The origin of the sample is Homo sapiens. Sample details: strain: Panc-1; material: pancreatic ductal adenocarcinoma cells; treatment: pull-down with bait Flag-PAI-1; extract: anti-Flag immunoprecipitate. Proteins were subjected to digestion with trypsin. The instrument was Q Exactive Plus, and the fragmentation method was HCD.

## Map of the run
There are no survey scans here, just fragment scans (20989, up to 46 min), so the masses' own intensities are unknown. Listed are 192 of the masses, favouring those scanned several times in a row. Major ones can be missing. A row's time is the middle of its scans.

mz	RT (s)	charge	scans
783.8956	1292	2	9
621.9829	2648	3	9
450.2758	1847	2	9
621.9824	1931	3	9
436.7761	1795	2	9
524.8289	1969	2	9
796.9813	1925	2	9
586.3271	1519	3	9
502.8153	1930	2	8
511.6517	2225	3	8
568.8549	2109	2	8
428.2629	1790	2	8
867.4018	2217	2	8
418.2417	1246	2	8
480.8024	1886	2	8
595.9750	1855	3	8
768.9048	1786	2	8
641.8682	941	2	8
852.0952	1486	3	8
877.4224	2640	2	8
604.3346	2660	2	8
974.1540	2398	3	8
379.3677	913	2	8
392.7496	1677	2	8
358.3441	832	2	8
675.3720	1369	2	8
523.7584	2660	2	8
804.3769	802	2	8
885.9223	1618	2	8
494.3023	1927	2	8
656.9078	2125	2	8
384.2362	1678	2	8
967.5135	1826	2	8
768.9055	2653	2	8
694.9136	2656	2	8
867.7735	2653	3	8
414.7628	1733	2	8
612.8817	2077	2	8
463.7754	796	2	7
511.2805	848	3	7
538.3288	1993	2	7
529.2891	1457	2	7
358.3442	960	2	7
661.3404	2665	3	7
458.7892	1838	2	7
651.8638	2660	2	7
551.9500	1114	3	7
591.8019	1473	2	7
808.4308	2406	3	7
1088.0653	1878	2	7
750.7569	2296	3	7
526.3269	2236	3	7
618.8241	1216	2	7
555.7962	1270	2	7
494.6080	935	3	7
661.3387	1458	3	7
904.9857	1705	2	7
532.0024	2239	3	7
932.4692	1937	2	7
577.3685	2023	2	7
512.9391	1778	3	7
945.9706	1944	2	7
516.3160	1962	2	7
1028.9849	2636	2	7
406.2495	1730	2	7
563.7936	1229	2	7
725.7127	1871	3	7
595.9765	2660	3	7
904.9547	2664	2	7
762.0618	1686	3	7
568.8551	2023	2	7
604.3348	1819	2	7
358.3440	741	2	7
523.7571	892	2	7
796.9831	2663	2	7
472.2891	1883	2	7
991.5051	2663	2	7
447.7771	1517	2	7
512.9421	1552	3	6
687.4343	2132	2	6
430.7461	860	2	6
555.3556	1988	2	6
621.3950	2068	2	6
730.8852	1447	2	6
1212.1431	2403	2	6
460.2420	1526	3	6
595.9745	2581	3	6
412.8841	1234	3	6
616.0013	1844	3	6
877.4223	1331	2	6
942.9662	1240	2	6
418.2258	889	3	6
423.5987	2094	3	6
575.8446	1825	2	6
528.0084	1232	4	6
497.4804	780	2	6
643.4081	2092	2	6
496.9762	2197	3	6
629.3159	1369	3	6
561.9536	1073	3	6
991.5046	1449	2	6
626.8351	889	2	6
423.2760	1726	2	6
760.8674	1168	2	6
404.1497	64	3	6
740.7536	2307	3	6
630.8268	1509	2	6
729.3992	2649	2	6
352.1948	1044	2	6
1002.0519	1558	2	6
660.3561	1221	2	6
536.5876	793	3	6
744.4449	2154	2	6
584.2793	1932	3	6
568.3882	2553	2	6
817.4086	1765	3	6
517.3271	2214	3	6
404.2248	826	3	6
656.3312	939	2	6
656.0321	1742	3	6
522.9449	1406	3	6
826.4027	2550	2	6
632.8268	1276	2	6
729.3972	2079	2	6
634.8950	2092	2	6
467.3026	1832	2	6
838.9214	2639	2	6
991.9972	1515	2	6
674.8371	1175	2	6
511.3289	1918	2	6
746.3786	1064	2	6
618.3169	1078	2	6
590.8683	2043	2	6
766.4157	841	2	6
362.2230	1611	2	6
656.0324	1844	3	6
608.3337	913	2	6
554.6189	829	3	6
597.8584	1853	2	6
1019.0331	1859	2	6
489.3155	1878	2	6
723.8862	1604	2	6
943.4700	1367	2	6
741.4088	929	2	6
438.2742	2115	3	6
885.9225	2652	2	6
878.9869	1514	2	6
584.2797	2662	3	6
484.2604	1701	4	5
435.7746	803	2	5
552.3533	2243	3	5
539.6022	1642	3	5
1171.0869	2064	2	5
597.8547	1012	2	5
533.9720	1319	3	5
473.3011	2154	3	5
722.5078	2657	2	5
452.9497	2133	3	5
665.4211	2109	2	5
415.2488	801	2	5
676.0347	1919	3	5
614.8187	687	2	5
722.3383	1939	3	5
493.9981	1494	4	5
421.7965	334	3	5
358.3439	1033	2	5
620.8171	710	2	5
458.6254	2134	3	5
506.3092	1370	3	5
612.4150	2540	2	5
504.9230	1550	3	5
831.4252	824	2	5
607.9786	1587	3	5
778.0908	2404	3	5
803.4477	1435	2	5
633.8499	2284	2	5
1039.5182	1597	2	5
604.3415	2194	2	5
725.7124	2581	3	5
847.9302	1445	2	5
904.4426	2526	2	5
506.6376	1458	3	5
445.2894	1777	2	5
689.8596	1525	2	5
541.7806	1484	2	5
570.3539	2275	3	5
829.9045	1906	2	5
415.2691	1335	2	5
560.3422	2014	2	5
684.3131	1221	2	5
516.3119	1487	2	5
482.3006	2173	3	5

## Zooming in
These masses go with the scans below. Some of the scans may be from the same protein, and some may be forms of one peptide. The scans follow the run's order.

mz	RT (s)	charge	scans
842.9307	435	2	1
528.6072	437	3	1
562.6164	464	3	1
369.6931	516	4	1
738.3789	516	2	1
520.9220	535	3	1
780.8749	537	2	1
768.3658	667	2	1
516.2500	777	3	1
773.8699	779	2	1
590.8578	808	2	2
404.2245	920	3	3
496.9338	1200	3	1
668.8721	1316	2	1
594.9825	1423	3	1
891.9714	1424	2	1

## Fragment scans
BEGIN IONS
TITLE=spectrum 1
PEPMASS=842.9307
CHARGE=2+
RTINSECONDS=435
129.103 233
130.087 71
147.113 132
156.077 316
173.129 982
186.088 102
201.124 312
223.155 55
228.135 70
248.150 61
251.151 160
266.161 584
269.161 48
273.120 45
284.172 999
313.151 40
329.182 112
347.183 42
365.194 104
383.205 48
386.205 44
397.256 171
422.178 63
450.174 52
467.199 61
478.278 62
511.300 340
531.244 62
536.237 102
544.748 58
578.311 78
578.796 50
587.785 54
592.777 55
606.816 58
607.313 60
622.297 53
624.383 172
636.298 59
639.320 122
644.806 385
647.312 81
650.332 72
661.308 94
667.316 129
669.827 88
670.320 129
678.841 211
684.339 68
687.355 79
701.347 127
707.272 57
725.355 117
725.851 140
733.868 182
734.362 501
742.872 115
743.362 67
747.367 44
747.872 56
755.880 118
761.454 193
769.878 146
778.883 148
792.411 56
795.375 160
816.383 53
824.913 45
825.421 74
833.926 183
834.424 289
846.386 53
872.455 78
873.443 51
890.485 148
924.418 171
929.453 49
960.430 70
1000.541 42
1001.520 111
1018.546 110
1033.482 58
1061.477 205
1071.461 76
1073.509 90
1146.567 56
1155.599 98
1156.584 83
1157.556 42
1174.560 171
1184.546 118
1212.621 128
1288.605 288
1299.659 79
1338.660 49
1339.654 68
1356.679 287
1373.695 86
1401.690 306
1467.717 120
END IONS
Fragment ions: 147.113 = y1 +K; 284.172 = y2 +H; 397.256 = y3 +I; 511.300 = y4 +N; 624.383 = y5 +I; 890.485 = y7 +EH; 1018.546 = y8 +Q; 1155.599 = y9 +H; 578.311 = y9++; 1212.621 = y10 +G; 606.816 = y10++; 1299.659 = y11 +S; 650.332 = y11++; 1356.679 = y12 +G; 678.841 = y12++; 742.872 = y13++ +Q; 792.411 = y14++ +V; 201.124 = b2 +TV; 329.182 = b3 +Q; 386.205 = b4 +G; 667.316 = b7 +SGH; 795.375 = b8 +Q; 924.418 = b9 +E; 1061.477 = b10 +H; 531.244 = b10++; 1174.560 = b11 +I; 587.785 = b11++; 1288.605 = b12 +N; 644.806 = b12++; 1401.690 = b13 +I; 701.347 = b13++; 769.878 = b14++ +H; 129.103 = y1-H2O; 130.087 = y1-NH3; 266.161 = y2-H2O; 1000.541 = y8-H2O; 1001.520 = y8-NH3; 1338.660 = y12-H2O; 1339.654 = y12-NH3; 1467.717 = y13-NH3; 733.868 = y13-H2O++; 734.362 = y13-NH3++; 636.298 = b12-NH3++; 173.129 = a2; 639.320 = a7; 1033.482 = a10; 1146.567 = a11; 1373.695 = a13; 833.926 = precursor-H2O++; 834.424 = precursor-NH3++; 186.088 = internal-QG; 223.155 = internal-HI-CO; 228.135 = internal-VQ; 251.151 = internal-HI; 273.120 = internal-QGS; 365.194 = internal-HIN; 478.278 = internal-HINI; 607.313 = y10++ iso1
Suggested sequence: TVQGSGHQEHINIHK (prob. 99%)
Source protein: Src substrate cortactin (CTTN, Q14247)

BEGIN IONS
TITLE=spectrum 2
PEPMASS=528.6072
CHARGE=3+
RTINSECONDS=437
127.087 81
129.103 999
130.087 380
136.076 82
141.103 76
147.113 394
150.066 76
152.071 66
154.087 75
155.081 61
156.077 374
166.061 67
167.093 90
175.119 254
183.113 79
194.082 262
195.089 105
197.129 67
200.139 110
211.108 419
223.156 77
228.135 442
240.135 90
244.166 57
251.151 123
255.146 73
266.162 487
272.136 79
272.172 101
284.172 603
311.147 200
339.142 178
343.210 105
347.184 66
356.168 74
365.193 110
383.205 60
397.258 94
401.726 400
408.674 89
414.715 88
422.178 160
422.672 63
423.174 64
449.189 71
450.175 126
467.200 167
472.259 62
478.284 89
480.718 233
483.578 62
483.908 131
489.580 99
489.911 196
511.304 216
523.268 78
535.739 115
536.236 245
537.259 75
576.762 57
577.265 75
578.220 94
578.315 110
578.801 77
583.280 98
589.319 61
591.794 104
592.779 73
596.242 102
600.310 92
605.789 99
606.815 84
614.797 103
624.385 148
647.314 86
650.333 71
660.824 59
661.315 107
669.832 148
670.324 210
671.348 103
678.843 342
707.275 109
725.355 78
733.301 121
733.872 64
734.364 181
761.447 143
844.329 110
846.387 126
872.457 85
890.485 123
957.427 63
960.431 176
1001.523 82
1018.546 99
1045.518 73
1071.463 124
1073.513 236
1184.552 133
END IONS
Against scan 1, the neutral mass is about 101.05 Da lighter. The peaks in common include that scan's y3, y4, y5, y7, y8, y10++, y11++ and y12++. Moved by the same mass, divided by the ion's charge: scan 1's b3 to 228.135 (b2 here), b10 to 960.431 (b9 here), b10++ to 480.718 (b9++ here), b11 to 1073.513 (b10 here), b11++ to 537.259 (b10++ here).
Fragment ions: 147.113 = y1 +K; 284.172 = y2 +H; 397.258 = y3 +I; 511.304 = y4 +N; 624.385 = y5 +I; 761.447 = y6 +H; 890.485 = y7 +E; 1018.546 = y8 +Q; 606.815 = y10++ +GH; 650.333 = y11++ +S; 678.843 = y12++ +G; 228.135 = b2 +VQ; 960.431 = b9; 480.718 = b9++; 1073.513 = b10 +I; 537.259 = b10++; 129.103 = y1-H2O; 130.087 = y1-NH3; 266.162 = y2-H2O; 1001.523 = y8-NH3; 669.832 = y12-H2O++; 670.324 = y12-NH3++; 733.872 = y13-H2O++; 734.364 = y13-NH3++; 211.108 = b2-NH3; 200.139 = a2; 1045.518 = a10; 339.142 = internal-GSGH; 365.193 = internal-HIN
Suggested sequence: VQGSGHQEHINIHK (prob. 99%)
Source protein: Src substrate cortactin (CTTN, Q14247)

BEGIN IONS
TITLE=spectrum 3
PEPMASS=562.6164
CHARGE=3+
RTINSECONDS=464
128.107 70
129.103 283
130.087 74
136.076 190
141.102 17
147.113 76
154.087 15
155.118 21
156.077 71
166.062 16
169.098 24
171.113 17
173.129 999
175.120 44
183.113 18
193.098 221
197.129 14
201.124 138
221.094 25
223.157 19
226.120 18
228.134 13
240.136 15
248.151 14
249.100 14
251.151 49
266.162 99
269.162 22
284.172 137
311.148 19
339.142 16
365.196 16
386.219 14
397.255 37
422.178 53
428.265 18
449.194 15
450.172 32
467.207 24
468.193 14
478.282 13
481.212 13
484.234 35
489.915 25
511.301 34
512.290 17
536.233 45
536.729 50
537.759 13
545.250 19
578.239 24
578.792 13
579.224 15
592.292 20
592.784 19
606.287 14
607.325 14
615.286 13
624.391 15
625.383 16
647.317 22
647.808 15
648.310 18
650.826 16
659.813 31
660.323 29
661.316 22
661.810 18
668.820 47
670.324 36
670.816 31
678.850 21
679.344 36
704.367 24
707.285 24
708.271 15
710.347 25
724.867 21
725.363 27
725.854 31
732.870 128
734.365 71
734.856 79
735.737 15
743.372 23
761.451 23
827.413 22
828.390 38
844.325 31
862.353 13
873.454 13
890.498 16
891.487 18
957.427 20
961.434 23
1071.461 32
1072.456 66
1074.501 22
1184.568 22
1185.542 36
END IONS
Relative to scan 1, the neutral mass is about 0.98 Da heavier. Recurring here: scan 1's b2, y1, y2, y3, y4, y5 and y7. Shifted by that mass, divided by the ion's charge: that scan's y9++ to 578.792, y11++ to 650.826, y12++ to 679.344, y13++ to 743.372.
Fragment ions: 147.113 = y1 +K; 284.172 = y2 +H; 397.255 = y3 +I; 511.301 = y4 +N; 624.391 = y5 +I; 761.451 = y6 +H; 890.498 = y7 +E; 578.792 = y9++ +HQ[+0.9840]; 650.826 = y11++ +SG; 679.344 = y12++ +G; 743.372 = y13++ +Q; 201.124 = b2 +TV; 129.103 = y1-H2O; 130.087 = y1-NH3; 266.162 = y2-H2O; 873.454 = y7-NH3; 670.324 = y12-H2O++; 670.816 = y12-NH3++; 734.365 = y13-H2O++; 734.856 = y13-NH3++; 183.113 = b2-H2O; 173.129 = a2; 223.157 = internal-HI-CO; 228.134 = internal-VQ; 251.151 = internal-HI; 339.142 = internal-GSGH; 365.196 = internal-HIN; 478.282 = internal-HINI
Suggested sequence: TVQGSGHQ[+0.9840]EHINIHK (prob. 85%) / TVQ[+0.9840]GSGHQEHINIHK (prob. 5%)
The peaks do not settle the modification site.
Source protein: Src substrate cortactin (CTTN, Q14247)

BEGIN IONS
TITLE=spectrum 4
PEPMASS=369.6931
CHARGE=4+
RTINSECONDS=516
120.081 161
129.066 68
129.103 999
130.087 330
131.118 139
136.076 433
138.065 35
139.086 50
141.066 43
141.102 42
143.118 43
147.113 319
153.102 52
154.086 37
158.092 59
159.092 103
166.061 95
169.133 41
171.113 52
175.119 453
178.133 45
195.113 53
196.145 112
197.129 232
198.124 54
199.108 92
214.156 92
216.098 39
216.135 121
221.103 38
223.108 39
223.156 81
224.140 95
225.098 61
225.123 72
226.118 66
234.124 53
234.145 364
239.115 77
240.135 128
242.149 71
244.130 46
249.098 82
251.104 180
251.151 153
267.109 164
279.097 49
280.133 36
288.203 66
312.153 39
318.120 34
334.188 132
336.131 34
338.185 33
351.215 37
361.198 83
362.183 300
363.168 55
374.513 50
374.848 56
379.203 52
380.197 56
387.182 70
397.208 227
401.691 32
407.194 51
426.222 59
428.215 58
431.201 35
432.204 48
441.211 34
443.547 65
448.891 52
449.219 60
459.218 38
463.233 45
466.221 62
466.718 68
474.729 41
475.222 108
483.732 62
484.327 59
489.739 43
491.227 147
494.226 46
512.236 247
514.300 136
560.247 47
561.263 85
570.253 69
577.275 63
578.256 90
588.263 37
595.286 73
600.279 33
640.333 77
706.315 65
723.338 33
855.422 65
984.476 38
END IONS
Fragment ions: 147.113 = y1 +K; 234.145 = y2 +S; 397.208 = y3 +Y; 199.108 = y3++; 512.236 = y4 +D; 640.333 = y5 +K; 855.422 = y7 +SQ; 428.215 = y7++; 561.263 = y9++ +HE; 374.513 = y9+++; 242.149 = b2 +LQ; 129.103 = y1-H2O; 130.087 = y1-NH3; 216.135 = y2-H2O; 494.226 = y4-H2O; 312.153 = y5-NH3++; 483.732 = y8-H2O++; 224.140 = b2-H2O; 225.123 = b2-NH3; 214.156 = a2; 407.194 = internal-KDY; 459.218 = internal-SQKD; 136.076 = imm. Y; 374.848 = y9+++ iso1
Suggested sequence: LQLHESQKDYSK (prob. 99%)
Source protein: a variant or close relative of Src substrate cortactin (CTTN, Q14247)

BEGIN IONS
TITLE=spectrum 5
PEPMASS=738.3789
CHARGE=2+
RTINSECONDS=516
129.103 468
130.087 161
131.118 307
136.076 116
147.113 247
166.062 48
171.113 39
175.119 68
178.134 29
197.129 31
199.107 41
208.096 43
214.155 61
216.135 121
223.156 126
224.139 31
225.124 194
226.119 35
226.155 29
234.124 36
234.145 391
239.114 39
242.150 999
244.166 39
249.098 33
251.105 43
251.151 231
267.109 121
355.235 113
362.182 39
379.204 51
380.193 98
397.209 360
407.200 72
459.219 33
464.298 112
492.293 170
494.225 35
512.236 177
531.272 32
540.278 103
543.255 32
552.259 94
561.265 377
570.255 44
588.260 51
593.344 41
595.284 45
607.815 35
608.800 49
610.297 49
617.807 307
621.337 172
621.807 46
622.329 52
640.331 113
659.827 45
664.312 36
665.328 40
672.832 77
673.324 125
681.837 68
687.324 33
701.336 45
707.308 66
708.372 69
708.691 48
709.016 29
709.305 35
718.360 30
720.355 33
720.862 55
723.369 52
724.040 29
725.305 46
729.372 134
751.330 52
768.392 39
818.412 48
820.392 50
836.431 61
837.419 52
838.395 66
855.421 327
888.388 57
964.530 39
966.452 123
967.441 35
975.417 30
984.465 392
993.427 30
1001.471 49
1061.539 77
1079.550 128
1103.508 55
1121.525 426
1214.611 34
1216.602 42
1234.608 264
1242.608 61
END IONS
Same neutral mass as scan 4, at another charge and at about the same time. Shared peaks include scan 4's b2, y1, y2, y3, y4, y5, y7 and y9++.
Fragment ions: 147.113 = y1 +K; 234.145 = y2 +S; 397.209 = y3 +Y; 512.236 = y4 +D; 640.331 = y5 +K; 768.392 = y6 +Q; 855.421 = y7 +S; 984.465 = y8 +E; 1121.525 = y9 +H; 561.265 = y9++; 1234.608 = y10 +L; 617.807 = y10++; 681.837 = y11++ +Q; 242.150 = b2 +LQ; 355.235 = b3 +L; 492.293 = b4 +H; 621.337 = b5 +E; 708.372 = b6 +S; 836.431 = b7 +Q; 964.530 = b8 +K; 1079.550 = b9 +D; 540.278 = b9++; 1242.608 = b10 +Y; 621.807 = b10++; 665.328 = b11++ +S; 129.103 = y1-H2O; 130.087 = y1-NH3; 216.135 = y2-H2O; 494.225 = y4-H2O; 837.419 = y7-H2O; 838.395 = y7-NH3; 966.452 = y8-H2O; 967.441 = y8-NH3; 1103.508 = y9-H2O; 552.259 = y9-H2O++; 1216.602 = y10-H2O; 608.800 = y10-H2O++; 672.832 = y11-H2O++; 673.324 = y11-NH3++; 224.139 = b2-H2O; 225.124 = b2-NH3; 818.412 = b7-H2O; 1061.539 = b9-H2O; 531.272 = b9-H2O++; 214.155 = a2; 464.298 = a4; 593.344 = a5; 1214.611 = a10; 729.372 = precursor-H2O++; 223.156 = internal-LH-CO; 239.114 = internal-HE-CO; 249.098 = internal-HE-H2O; 251.105 = internal-YS; 251.151 = internal-LH; 267.109 = internal-HE; 362.182 = internal-LHE-H2O; 380.193 = internal-LHE; 459.219 = internal-SQKD; 136.076 = imm. Y
Suggested sequence: LQLHESQKDYSK (prob. 99%)
Source protein: a variant or close relative of Src substrate cortactin (CTTN, Q14247)

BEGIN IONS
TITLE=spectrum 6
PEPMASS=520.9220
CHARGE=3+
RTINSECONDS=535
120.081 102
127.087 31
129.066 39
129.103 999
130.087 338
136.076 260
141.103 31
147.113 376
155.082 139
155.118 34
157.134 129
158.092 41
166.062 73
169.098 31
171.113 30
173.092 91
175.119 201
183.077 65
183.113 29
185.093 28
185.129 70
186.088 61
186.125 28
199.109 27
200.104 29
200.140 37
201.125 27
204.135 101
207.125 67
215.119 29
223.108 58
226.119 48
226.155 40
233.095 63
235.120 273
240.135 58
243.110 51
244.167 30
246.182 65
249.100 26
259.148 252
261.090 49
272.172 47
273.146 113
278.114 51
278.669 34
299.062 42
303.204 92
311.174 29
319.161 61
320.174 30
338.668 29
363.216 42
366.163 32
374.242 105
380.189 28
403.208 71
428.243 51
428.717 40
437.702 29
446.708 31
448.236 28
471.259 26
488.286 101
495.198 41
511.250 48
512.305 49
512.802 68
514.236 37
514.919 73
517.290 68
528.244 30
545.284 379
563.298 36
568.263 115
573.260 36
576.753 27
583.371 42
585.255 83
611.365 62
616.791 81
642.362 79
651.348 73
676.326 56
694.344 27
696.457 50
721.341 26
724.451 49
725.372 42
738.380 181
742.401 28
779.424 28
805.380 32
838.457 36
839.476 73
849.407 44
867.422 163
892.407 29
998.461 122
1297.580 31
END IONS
Fragment ions: 147.113 = y1 +K; 246.182 = y2 +V; 303.204 = y3 +G; 374.242 = y4 +A; 488.286 = y5 +N; 651.348 = y6 +Y; 738.380 = y7 +S; 867.422 = y8 +E; 998.461 = y9 +M; 568.263 = y10++ +H; 616.791 = y11++ +P; 563.298 = b5; 129.103 = y1-H2O; 130.087 = y1-NH3; 471.259 = y5-NH3; 849.407 = y8-H2O; 183.077 = b2-H2O; 311.174 = b3-H2O; 545.284 = b5-H2O; 273.146 = b5-H2O++; 676.326 = b6-H2O; 338.668 = b6-H2O++; 892.407 = b8-H2O; 446.708 = b8-H2O++; 585.255 = b10-H2O++; 173.092 = a2; 514.919 = precursor-H2O+++; 129.066 = internal-AG; 158.092 = internal-NA-CO; 186.088 = internal-NA; 200.140 = internal-AK; 207.125 = internal-PH-CO; 226.155 = internal-KP; 233.095 = internal-ME-CO; 235.120 = internal-PH; 243.110 = internal-NAG; 261.090 = internal-ME; 278.114 = internal-YN; 363.216 = internal-KPH; 366.163 = internal-PHM; 136.076 = imm. Y
Suggested sequence: EAKPHMESYNAGVK (prob. 99%)
Source protein: Prolyl 3-hydroxylase 2 (P3H2, Q8IVL5)

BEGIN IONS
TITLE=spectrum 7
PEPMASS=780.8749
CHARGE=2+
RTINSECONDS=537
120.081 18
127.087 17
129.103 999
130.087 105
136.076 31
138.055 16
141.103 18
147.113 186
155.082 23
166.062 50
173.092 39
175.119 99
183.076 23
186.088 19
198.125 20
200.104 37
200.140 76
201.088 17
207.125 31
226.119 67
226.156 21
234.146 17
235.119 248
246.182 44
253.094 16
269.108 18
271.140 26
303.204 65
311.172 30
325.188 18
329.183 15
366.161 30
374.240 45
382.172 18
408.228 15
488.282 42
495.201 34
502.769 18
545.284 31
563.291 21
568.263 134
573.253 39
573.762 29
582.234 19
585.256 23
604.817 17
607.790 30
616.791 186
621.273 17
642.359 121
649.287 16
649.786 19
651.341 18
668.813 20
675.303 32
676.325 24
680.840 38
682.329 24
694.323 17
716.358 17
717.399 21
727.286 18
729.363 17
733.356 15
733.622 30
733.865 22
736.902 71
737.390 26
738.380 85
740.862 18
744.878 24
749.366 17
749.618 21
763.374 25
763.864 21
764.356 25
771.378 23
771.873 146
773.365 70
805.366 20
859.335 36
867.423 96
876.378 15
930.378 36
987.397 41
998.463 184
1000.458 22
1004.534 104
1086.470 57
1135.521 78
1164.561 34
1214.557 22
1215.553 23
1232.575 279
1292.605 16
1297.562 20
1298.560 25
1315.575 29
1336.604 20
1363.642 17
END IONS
Same neutral mass as scan 6, at another charge and at about the same time. Recurring here: that scan's y4, y5, y6, y7, y8, y9, y10++ and y11++.
Fragment ions: 147.113 = y1 +K; 246.182 = y2 +V; 303.204 = y3 +G; 374.240 = y4 +A; 488.282 = y5 +N; 651.341 = y6 +Y; 738.380 = y7 +S; 867.423 = y8 +E; 998.463 = y9 +M; 1135.521 = y10 +H; 568.263 = y10++; 1232.575 = y11 +P; 616.791 = y11++; 680.840 = y12++ +K; 716.358 = y13++ +A; 201.088 = b2 +EA; 329.183 = b3 +K; 563.291 = b5 +PH; 1315.575 = b12; 129.103 = y1-H2O; 130.087 = y1-NH3; 1214.557 = y11-H2O; 1215.553 = y11-NH3; 607.790 = y11-H2O++; 183.076 = b2-H2O; 311.172 = b3-H2O; 408.228 = b4-H2O; 545.284 = b5-H2O; 676.325 = b6-H2O; 805.366 = b7-H2O; 585.256 = b10-H2O++; 621.273 = b11-NH3++; 1297.562 = b12-H2O; 1298.560 = b12-NH3; 649.287 = b12-H2O++; 173.092 = a2; 771.873 = precursor-H2O++; 186.088 = internal-NA; 200.140 = internal-AK; 207.125 = internal-PH-CO; 226.156 = internal-KP; 235.119 = internal-PH; 269.108 = internal-HM; 366.161 = internal-PHM; 495.201 = internal-PHME; 582.234 = internal-PHMES; 136.076 = imm. Y; 649.786 = b12-H2O++ iso1
Suggested sequence: EAKPHMESYNAGVK (prob. 90%)
Source protein: Prolyl 3-hydroxylase 2 (P3H2, Q8IVL5)

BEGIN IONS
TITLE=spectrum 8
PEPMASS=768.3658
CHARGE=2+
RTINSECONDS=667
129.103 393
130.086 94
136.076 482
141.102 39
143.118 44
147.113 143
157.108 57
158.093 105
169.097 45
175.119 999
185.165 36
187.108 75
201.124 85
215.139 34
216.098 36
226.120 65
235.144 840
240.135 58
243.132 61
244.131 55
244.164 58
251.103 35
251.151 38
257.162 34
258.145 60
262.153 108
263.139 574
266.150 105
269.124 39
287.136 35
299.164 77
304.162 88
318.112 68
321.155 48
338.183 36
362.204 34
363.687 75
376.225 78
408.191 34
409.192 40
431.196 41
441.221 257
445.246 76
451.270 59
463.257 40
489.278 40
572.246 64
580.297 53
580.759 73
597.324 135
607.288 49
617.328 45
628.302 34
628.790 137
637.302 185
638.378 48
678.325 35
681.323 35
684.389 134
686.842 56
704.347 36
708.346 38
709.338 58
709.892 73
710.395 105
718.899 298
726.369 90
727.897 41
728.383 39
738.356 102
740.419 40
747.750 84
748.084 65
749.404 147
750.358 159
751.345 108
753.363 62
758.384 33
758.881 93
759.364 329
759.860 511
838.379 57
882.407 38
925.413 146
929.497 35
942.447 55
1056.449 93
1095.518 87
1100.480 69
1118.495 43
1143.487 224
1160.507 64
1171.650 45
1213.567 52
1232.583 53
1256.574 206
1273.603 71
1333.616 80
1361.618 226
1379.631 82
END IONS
Fragment ions: 175.119 = y1 +R; 304.162 = y2 +E; 441.221 = y3 +H; 597.324 = y4 +R; 726.369 = y5 +E; 942.447 = y7 +SE; 1160.507 = y9 +SM; 580.759 = y9++; 1273.603 = y10 +L; 637.302 = y10++; 686.842 = y11++ +V; 263.139 = b2 +YV; 376.225 = b3 +L; 463.257 = b4 +S; 681.323 = b6 +MS; 1095.518 = b9 +EER; 1232.583 = b10 +H; 1361.618 = b11 +E; 157.108 = y1-H2O; 158.093 = y1-NH3; 287.136 = y2-NH3; 580.297 = y4-NH3; 708.346 = y5-H2O; 709.338 = y5-NH3; 838.379 = y6-NH3; 925.413 = y7-NH3; 1056.449 = y8-NH3; 1143.487 = y9-NH3; 572.246 = y9-NH3++; 1256.574 = y10-NH3; 628.302 = y10-H2O++; 628.790 = y10-NH3++; 678.325 = y11-NH3++; 445.246 = b4-H2O; 235.144 = a2; 1333.616 = a11; 759.364 = precursor-H2O++; 759.860 = precursor-NH3++; 201.124 = internal-LS; 136.076 = imm. Y
Suggested sequence: YVLSMSEERHER (prob. 99%)
Source protein: Probable ATP-dependent RNA helicase DDX41 (DDX41, Q9UJV9)

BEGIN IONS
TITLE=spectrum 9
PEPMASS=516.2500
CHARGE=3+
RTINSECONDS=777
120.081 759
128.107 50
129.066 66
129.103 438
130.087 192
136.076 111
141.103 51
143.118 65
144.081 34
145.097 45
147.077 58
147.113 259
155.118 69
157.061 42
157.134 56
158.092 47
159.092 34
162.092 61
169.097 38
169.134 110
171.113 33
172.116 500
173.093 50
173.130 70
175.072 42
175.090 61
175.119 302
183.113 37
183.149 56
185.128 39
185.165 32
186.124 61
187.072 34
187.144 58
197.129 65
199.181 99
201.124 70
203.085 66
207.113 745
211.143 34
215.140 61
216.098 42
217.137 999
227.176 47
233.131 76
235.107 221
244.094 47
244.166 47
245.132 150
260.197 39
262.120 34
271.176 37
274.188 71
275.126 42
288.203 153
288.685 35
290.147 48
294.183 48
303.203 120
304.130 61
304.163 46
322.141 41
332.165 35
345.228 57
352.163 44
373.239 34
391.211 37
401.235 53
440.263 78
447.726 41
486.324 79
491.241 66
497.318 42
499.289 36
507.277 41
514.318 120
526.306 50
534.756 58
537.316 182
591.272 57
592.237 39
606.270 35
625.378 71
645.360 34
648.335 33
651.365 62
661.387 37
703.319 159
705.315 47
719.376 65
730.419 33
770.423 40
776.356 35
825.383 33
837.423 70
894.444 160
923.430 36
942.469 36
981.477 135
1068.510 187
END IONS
Fragment ions: 147.113 = y1 +K; 303.203 = y3 +GV; 440.263 = y4 +H; 537.316 = y5 +P; 651.365 = y6 +N; 837.423 = y8 +GE; 894.444 = y9 +G; 447.726 = y9++; 981.477 = y10 +S; 491.241 = y10++; 1068.510 = y11 +S; 534.756 = y11++; 245.132 = b2 +MI; 332.165 = b3 +S; 129.103 = y1-H2O; 130.087 = y1-NH3; 217.137 = a2; 244.094 = internal-GGE; 304.130 = internal-SFS-H2O; 322.141 = internal-SFS; 391.211 = internal-PHGV; 120.081 = imm. F
Suggested sequence: MISFSSGGENPHGVK (prob. 99%)
Source protein: Prolyl 3-hydroxylase 2 (P3H2, Q8IVL5)

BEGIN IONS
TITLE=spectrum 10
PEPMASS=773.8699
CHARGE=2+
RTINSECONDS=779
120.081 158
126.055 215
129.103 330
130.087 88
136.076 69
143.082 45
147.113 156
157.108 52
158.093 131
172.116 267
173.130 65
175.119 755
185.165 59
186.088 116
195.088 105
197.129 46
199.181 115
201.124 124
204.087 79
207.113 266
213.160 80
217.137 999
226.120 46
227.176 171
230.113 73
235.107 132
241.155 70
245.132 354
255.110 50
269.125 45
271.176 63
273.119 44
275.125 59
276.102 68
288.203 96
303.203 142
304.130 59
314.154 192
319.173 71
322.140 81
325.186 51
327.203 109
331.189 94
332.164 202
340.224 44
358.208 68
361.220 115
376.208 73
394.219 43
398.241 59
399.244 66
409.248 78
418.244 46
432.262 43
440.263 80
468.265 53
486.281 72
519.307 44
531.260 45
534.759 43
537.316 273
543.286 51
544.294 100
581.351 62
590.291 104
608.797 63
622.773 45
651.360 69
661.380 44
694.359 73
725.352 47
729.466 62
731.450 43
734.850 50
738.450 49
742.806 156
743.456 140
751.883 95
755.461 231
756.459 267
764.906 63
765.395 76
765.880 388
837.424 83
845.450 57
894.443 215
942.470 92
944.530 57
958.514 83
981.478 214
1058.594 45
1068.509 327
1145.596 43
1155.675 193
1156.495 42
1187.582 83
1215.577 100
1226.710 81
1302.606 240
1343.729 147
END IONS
Same neutral mass as scan 9, in a different charge state and at about the same time. Recurring here: that scan's y4, y5, y6, y8, y9, y10, y11 and y11++.
Fragment ions: 147.113 = y1 +K; 303.203 = y3 +GV; 440.263 = y4 +H; 537.316 = y5 +P; 651.360 = y6 +N; 837.424 = y8 +GE; 894.443 = y9 +G; 981.478 = y10 +S; 1068.509 = y11 +S; 534.759 = y11++; 1215.577 = y12 +F; 1302.606 = y13 +S; 245.132 = b2 +MI; 332.164 = b3 +S; 622.773 = b12++; 129.103 = y1-H2O; 130.087 = y1-NH3; 314.154 = b3-H2O; 217.137 = a2; 304.130 = internal-SFS-H2O; 322.140 = internal-SFS; 120.081 = imm. F
Suggested sequence: MISFSSGGENPHGVK (prob. 99%)
Source protein: Prolyl 3-hydroxylase 2 (P3H2, Q8IVL5)

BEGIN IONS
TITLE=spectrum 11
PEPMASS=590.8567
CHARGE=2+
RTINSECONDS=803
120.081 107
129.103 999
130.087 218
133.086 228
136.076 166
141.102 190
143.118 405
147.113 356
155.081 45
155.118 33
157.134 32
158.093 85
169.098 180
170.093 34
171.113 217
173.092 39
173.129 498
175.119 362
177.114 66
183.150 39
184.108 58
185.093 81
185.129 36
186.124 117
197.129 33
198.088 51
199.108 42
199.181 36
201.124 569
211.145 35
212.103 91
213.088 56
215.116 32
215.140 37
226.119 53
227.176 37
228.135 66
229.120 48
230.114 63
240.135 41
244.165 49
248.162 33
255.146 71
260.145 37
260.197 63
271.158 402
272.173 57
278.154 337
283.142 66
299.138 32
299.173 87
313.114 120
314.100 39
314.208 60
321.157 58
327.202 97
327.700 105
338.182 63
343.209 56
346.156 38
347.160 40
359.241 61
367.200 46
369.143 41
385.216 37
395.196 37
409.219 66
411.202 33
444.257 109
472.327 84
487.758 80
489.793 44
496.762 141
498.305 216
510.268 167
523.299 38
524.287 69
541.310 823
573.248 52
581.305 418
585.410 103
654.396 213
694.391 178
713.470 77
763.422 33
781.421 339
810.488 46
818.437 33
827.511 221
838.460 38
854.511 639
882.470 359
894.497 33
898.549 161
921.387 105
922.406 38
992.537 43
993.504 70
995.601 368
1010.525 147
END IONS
Fragment ions: 147.113 = y1 +K; 244.165 = y2 +P; 898.549 = y8; 995.601 = y9 +P; 498.305 = y9++; 186.124 = b2 +KG; 129.103 = y1-H2O; 130.087 = y1-NH3; 489.793 = y9-NH3++; 169.098 = b2-NH3
Suggested sequence: KGPQIDIKGPK (prob. 40%) / something else (prob. 60%)
Source protein: Protein AHNAK2 (AHNAK2, Q8IVF2), if the peptide is right

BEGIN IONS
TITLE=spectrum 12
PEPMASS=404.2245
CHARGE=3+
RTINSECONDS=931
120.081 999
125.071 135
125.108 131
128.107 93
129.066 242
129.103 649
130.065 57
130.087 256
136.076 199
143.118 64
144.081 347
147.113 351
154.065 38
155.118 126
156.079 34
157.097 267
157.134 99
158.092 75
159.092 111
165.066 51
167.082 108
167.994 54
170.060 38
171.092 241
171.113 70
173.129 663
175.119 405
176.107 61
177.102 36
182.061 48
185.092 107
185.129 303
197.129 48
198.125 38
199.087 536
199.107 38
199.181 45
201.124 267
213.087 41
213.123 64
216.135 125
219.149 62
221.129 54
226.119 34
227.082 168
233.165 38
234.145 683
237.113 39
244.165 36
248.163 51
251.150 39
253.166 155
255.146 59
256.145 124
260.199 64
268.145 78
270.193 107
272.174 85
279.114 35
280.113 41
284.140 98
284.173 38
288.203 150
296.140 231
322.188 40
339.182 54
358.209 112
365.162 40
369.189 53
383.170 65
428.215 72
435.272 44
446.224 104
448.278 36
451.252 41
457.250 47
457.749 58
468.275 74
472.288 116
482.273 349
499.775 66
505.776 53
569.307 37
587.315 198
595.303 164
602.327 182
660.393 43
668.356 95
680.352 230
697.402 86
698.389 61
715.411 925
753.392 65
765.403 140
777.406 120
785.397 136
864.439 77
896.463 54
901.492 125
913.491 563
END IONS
Fragment ions: 147.113 = y1 +K; 221.129 = y3++ +FF; 569.307 = y4 +Q; 785.397 = y6 +TD; 913.491 = y7 +K; 457.250 = y7++; 505.776 = y8++ +P; 201.124 = b2 +SL; 129.103 = y1-H2O; 130.087 = y1-NH3; 896.463 = y7-NH3; 753.392 = b7-NH3; 173.129 = a2; 120.081 = imm. F
Suggested sequence: SLPKTDQFFK (prob. 85%) / something else (prob. 15%)
Source protein: Putative upstream-binding factor 1-like protein 6 (UBTFL6, P0CB48)

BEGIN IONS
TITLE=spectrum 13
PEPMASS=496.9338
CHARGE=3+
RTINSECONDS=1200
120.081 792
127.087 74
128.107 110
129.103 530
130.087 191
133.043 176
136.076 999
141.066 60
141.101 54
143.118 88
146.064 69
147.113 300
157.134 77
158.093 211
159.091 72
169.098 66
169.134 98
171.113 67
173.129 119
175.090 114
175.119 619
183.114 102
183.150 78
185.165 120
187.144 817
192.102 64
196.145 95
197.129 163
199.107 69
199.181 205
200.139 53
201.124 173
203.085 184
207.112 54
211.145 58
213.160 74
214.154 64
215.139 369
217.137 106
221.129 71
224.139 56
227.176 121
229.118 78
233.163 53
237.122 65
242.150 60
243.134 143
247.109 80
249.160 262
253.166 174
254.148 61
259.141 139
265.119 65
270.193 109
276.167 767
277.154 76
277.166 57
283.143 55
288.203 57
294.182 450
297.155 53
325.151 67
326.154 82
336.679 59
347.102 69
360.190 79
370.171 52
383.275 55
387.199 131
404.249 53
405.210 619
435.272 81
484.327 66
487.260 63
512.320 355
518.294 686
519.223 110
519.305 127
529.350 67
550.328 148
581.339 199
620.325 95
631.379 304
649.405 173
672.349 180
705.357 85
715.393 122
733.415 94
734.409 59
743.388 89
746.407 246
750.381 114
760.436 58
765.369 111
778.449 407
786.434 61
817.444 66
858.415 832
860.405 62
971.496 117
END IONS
Fragment ions: 175.119 = y1 +R; 276.167 = y2 +T; 405.210 = y3 +E; 518.294 = y4 +L; 631.379 = y5 +L; 746.407 = y6 +D; 817.444 = y7 +A; 270.193 = b2 +LR; 383.275 = b3 +L; 512.320 = b4 +E; 672.349 = b5 +C[+57.0215]; 336.679 = b5++; 743.388 = b6 +A; 858.415 = b7 +D; 971.496 = b8 +L; 158.093 = y1-NH3; 259.141 = y2-NH3; 387.199 = y3-H2O; 253.166 = b2-NH3; 127.087 = b2-NH3++; 484.327 = a4; 715.393 = a6; 347.102 = internal-C[+57.0215]AD; 133.043 = imm. C(cam)
Suggested sequence: LRLEC[+57.0215]ADLLETR (prob. 99%)
Source protein: Aspartate--tRNA ligase, mitochondrial (DARS2, Q6PI48)

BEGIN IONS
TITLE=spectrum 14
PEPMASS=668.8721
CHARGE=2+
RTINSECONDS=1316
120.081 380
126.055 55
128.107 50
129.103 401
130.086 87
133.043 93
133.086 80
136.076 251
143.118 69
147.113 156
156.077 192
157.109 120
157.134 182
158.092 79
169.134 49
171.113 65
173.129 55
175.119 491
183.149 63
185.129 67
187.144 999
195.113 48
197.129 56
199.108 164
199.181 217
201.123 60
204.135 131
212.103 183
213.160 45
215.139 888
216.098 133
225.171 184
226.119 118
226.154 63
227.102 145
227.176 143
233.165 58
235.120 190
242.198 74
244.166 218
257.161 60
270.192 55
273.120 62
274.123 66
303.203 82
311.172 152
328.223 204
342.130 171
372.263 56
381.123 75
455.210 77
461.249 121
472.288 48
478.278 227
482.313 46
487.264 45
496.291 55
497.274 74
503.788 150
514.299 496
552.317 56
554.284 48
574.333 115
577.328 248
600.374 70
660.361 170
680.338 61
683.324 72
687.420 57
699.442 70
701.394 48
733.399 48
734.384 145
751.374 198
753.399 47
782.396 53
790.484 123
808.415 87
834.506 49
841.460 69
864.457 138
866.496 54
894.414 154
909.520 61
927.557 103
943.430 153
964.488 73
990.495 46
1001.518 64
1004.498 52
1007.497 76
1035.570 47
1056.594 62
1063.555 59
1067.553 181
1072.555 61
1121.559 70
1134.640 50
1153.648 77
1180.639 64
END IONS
Fragment ions: 175.119 = y1 +R; 841.460 = y7; 1067.553 = y9 +PE; 1180.639 = y10 +I; 270.192 = b2 +RI; 496.291 = b4 +PE; 964.488 = b8; 1063.555 = b9 +V; 157.109 = y1-H2O; 158.092 = y1-NH3; 257.161 = y2-NH3; 478.278 = b4-H2O; 242.198 = a2; 1035.570 = a9; 660.361 = precursor-NH3++; 120.081 = imm. F
Suggested sequence: RIPEFSSFVVR (prob. 99%)
Source protein: Aspartate--tRNA ligase, mitochondrial (DARS2, Q6PI48)
Probably co-isolated: RPTEIC[+57.0215]ADPQFIIGGATR [z=3] - 461.249 = y5; 574.333 = y6; 687.420 = y7; 943.430 = b8

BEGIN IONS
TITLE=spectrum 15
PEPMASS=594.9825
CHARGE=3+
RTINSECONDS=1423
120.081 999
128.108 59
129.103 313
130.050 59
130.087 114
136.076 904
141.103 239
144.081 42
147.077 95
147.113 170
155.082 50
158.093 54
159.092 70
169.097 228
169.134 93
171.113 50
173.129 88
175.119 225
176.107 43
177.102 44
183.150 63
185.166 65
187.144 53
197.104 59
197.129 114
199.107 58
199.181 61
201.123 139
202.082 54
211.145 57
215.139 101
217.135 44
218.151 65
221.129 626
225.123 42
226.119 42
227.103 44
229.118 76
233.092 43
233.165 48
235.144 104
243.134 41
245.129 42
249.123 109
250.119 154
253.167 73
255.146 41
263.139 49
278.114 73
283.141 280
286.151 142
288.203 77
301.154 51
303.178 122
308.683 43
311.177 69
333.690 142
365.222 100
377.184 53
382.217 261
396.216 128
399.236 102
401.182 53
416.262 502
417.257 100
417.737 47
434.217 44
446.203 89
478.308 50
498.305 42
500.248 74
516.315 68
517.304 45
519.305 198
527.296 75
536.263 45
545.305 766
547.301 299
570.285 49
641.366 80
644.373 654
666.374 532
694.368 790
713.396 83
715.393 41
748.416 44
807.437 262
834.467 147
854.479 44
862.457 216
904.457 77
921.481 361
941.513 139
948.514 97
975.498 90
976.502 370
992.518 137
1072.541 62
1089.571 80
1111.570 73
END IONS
Fragment ions: 147.077 = y1 +Q; 303.178 = y2 +R; 416.262 = y3 +L; 545.305 = y4 +E; 644.373 = y5 +V; 807.437 = y6 +Y; 921.481 = y7 +N; 992.518 = y8 +A; 1089.571 = y9 +P; 434.217 = b4; 547.301 = b5 +L; 694.368 = b6 +F; 396.216 = b7++ +P; 862.457 = b8 +A; 976.502 = b9 +N; 570.285 = b10++ +Y; 130.050 = y1-NH3; 286.151 = y2-NH3; 399.236 = y3-NH3; 527.296 = y4-H2O; 904.457 = y7-NH3; 975.498 = y8-NH3; 1072.541 = y9-NH3; 197.104 = b2-NH3; 519.305 = a5; 666.374 = a6; 834.467 = a8; 141.103 = internal-PA-CO; 169.097 = internal-PA; 171.113 = internal-GL; 201.123 = internal-VE-CO; 215.139 = internal-EL-CO; 217.135 = internal-FP-CO; 225.123 = internal-EL-H2O; 229.118 = internal-VE; 235.144 = internal-YV-CO; 243.134 = internal-EL; 245.129 = internal-FP; 250.119 = internal-NY-CO; 263.139 = internal-YV; 278.114 = internal-NY; 283.141 = internal-PAN; 377.184 = internal-NYV; 446.203 = internal-PANY; 498.305 = internal-VELR; 120.081 = imm. F; 136.076 = imm. Y
Suggested sequence: GRYGLFPANYVELRQ (prob. 99%)
Source protein: Src substrate cortactin (CTTN, Q14247)

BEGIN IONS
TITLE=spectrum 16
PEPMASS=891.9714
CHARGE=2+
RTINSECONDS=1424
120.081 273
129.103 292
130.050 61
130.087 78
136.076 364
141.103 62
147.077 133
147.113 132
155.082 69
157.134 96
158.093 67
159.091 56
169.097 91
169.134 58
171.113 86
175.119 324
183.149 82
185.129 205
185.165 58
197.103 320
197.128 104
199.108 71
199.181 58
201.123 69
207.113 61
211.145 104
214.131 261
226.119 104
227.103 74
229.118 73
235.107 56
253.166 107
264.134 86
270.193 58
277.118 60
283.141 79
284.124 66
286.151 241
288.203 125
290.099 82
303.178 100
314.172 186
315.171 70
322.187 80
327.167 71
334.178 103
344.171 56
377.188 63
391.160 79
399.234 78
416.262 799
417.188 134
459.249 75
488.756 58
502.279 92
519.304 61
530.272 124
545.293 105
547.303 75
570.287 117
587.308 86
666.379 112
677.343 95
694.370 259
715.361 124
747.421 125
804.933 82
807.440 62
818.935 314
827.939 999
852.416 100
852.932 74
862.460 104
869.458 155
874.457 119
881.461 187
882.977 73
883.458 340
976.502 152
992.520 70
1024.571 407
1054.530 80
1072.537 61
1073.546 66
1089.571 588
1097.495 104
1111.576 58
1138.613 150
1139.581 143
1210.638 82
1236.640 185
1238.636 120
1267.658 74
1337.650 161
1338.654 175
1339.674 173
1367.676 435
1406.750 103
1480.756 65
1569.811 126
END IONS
The same neutral mass as scan 15, in a different charge state and at about the same time. Shared peaks include scan 15's b9, b10++, y1, y2, y3, y6, y8 and y9.
Fragment ions: 147.077 = y1 +Q; 303.178 = y2 +R; 416.262 = y3 +L; 807.440 = y6 +YVE; 992.520 = y8 +AN; 1089.571 = y9 +P; 545.293 = y9++; 1236.640 = y10 +F; 1406.750 = y12 +GL; 1569.811 = y13 +Y; 214.131 = b2 +GR; 547.303 = b5 +YGL; 694.370 = b6 +F; 862.460 = b8 +PA; 976.502 = b9 +N; 488.756 = b9++; 570.287 = b10++ +Y; 1238.636 = b11 +V; 1367.676 = b12 +E; 1480.756 = b13 +L; 818.935 = b14++ +R; 130.050 = y1-NH3; 286.151 = y2-NH3; 399.234 = y3-NH3; 1072.537 = y9-NH3; 197.103 = b2-NH3; 417.188 = b4-NH3; 530.272 = b5-NH3; 677.343 = b6-NH3; 519.304 = a5; 666.379 = a6; 1210.638 = a11; 1339.674 = a12; 883.458 = precursor-NH3++; 141.103 = internal-PA-CO; 169.097 = internal-PA; 171.113 = internal-GL; 201.123 = internal-VE-CO; 229.118 = internal-VE; 270.193 = internal-LR; 283.141 = internal-PAN; 334.178 = internal-YGL; 120.081 = imm. F; 136.076 = imm. Y; 1073.546 = y9-NH3 iso1
Suggested sequence: GRYGLFPANYVELRQ (prob. 99%)
Source protein: Src substrate cortactin (CTTN, Q14247)
Probably co-isolated: LAEMPADSGYPAYLGAR [z=2] - 175.119 = y1; 185.129 = b2; 314.172 = b3; 747.421 = y7; 1054.530 = y10; 1337.650 = y13

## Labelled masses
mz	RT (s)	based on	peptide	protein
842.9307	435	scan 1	TVQGSGHQEHINIHK	CTTN
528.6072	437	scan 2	VQGSGHQEHINIHK	CTTN
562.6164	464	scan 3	TVQGSGHQ[+0.9840]EHINIHK (site uncertain)	CTTN
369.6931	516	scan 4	LQLHESQKDYSK	a variant or close relative of CTTN
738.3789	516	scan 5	LQLHESQKDYSK	a variant or close relative of CTTN
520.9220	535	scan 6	EAKPHMESYNAGVK	P3H2
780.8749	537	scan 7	EAKPHMESYNAGVK	P3H2
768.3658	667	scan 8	YVLSMSEERHER	DDX41
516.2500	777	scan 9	MISFSSGGENPHGVK	P3H2
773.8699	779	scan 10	MISFSSGGENPHGVK	P3H2
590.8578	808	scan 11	KGPQIDIKGPK (only a guess)	AHNAK2, if the peptide is right
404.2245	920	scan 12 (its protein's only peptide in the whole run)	SLPKTDQFFK	UBTFL6 (rests on one peptide)
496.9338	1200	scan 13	LRLEC[+57.0215]ADLLETR	DARS2
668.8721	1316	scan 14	RIPEFSSFVVR	DARS2
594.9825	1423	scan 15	GRYGLFPANYVELRQ	CTTN
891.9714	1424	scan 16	GRYGLFPANYVELRQ	CTTN

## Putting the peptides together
- Scans 1, 2, 3, 4, 5, 15 and 16: 4 peptides of Src substrate cortactin (CTTN, Q14247) or of its close relatives.
- Scans 6, 7, 9 and 10: 2 peptides of Prolyl 3-hydroxylase 2 (P3H2, Q8IVL5). These scans cover residues 206-219 and 641-655 of its 708 residues.
- Scans 13 and 14: 2 peptides of Aspartate--tRNA ligase, mitochondrial (DARS2, Q6PI48). These scans cover residues 40-50 and 455-466 of its 645 residues.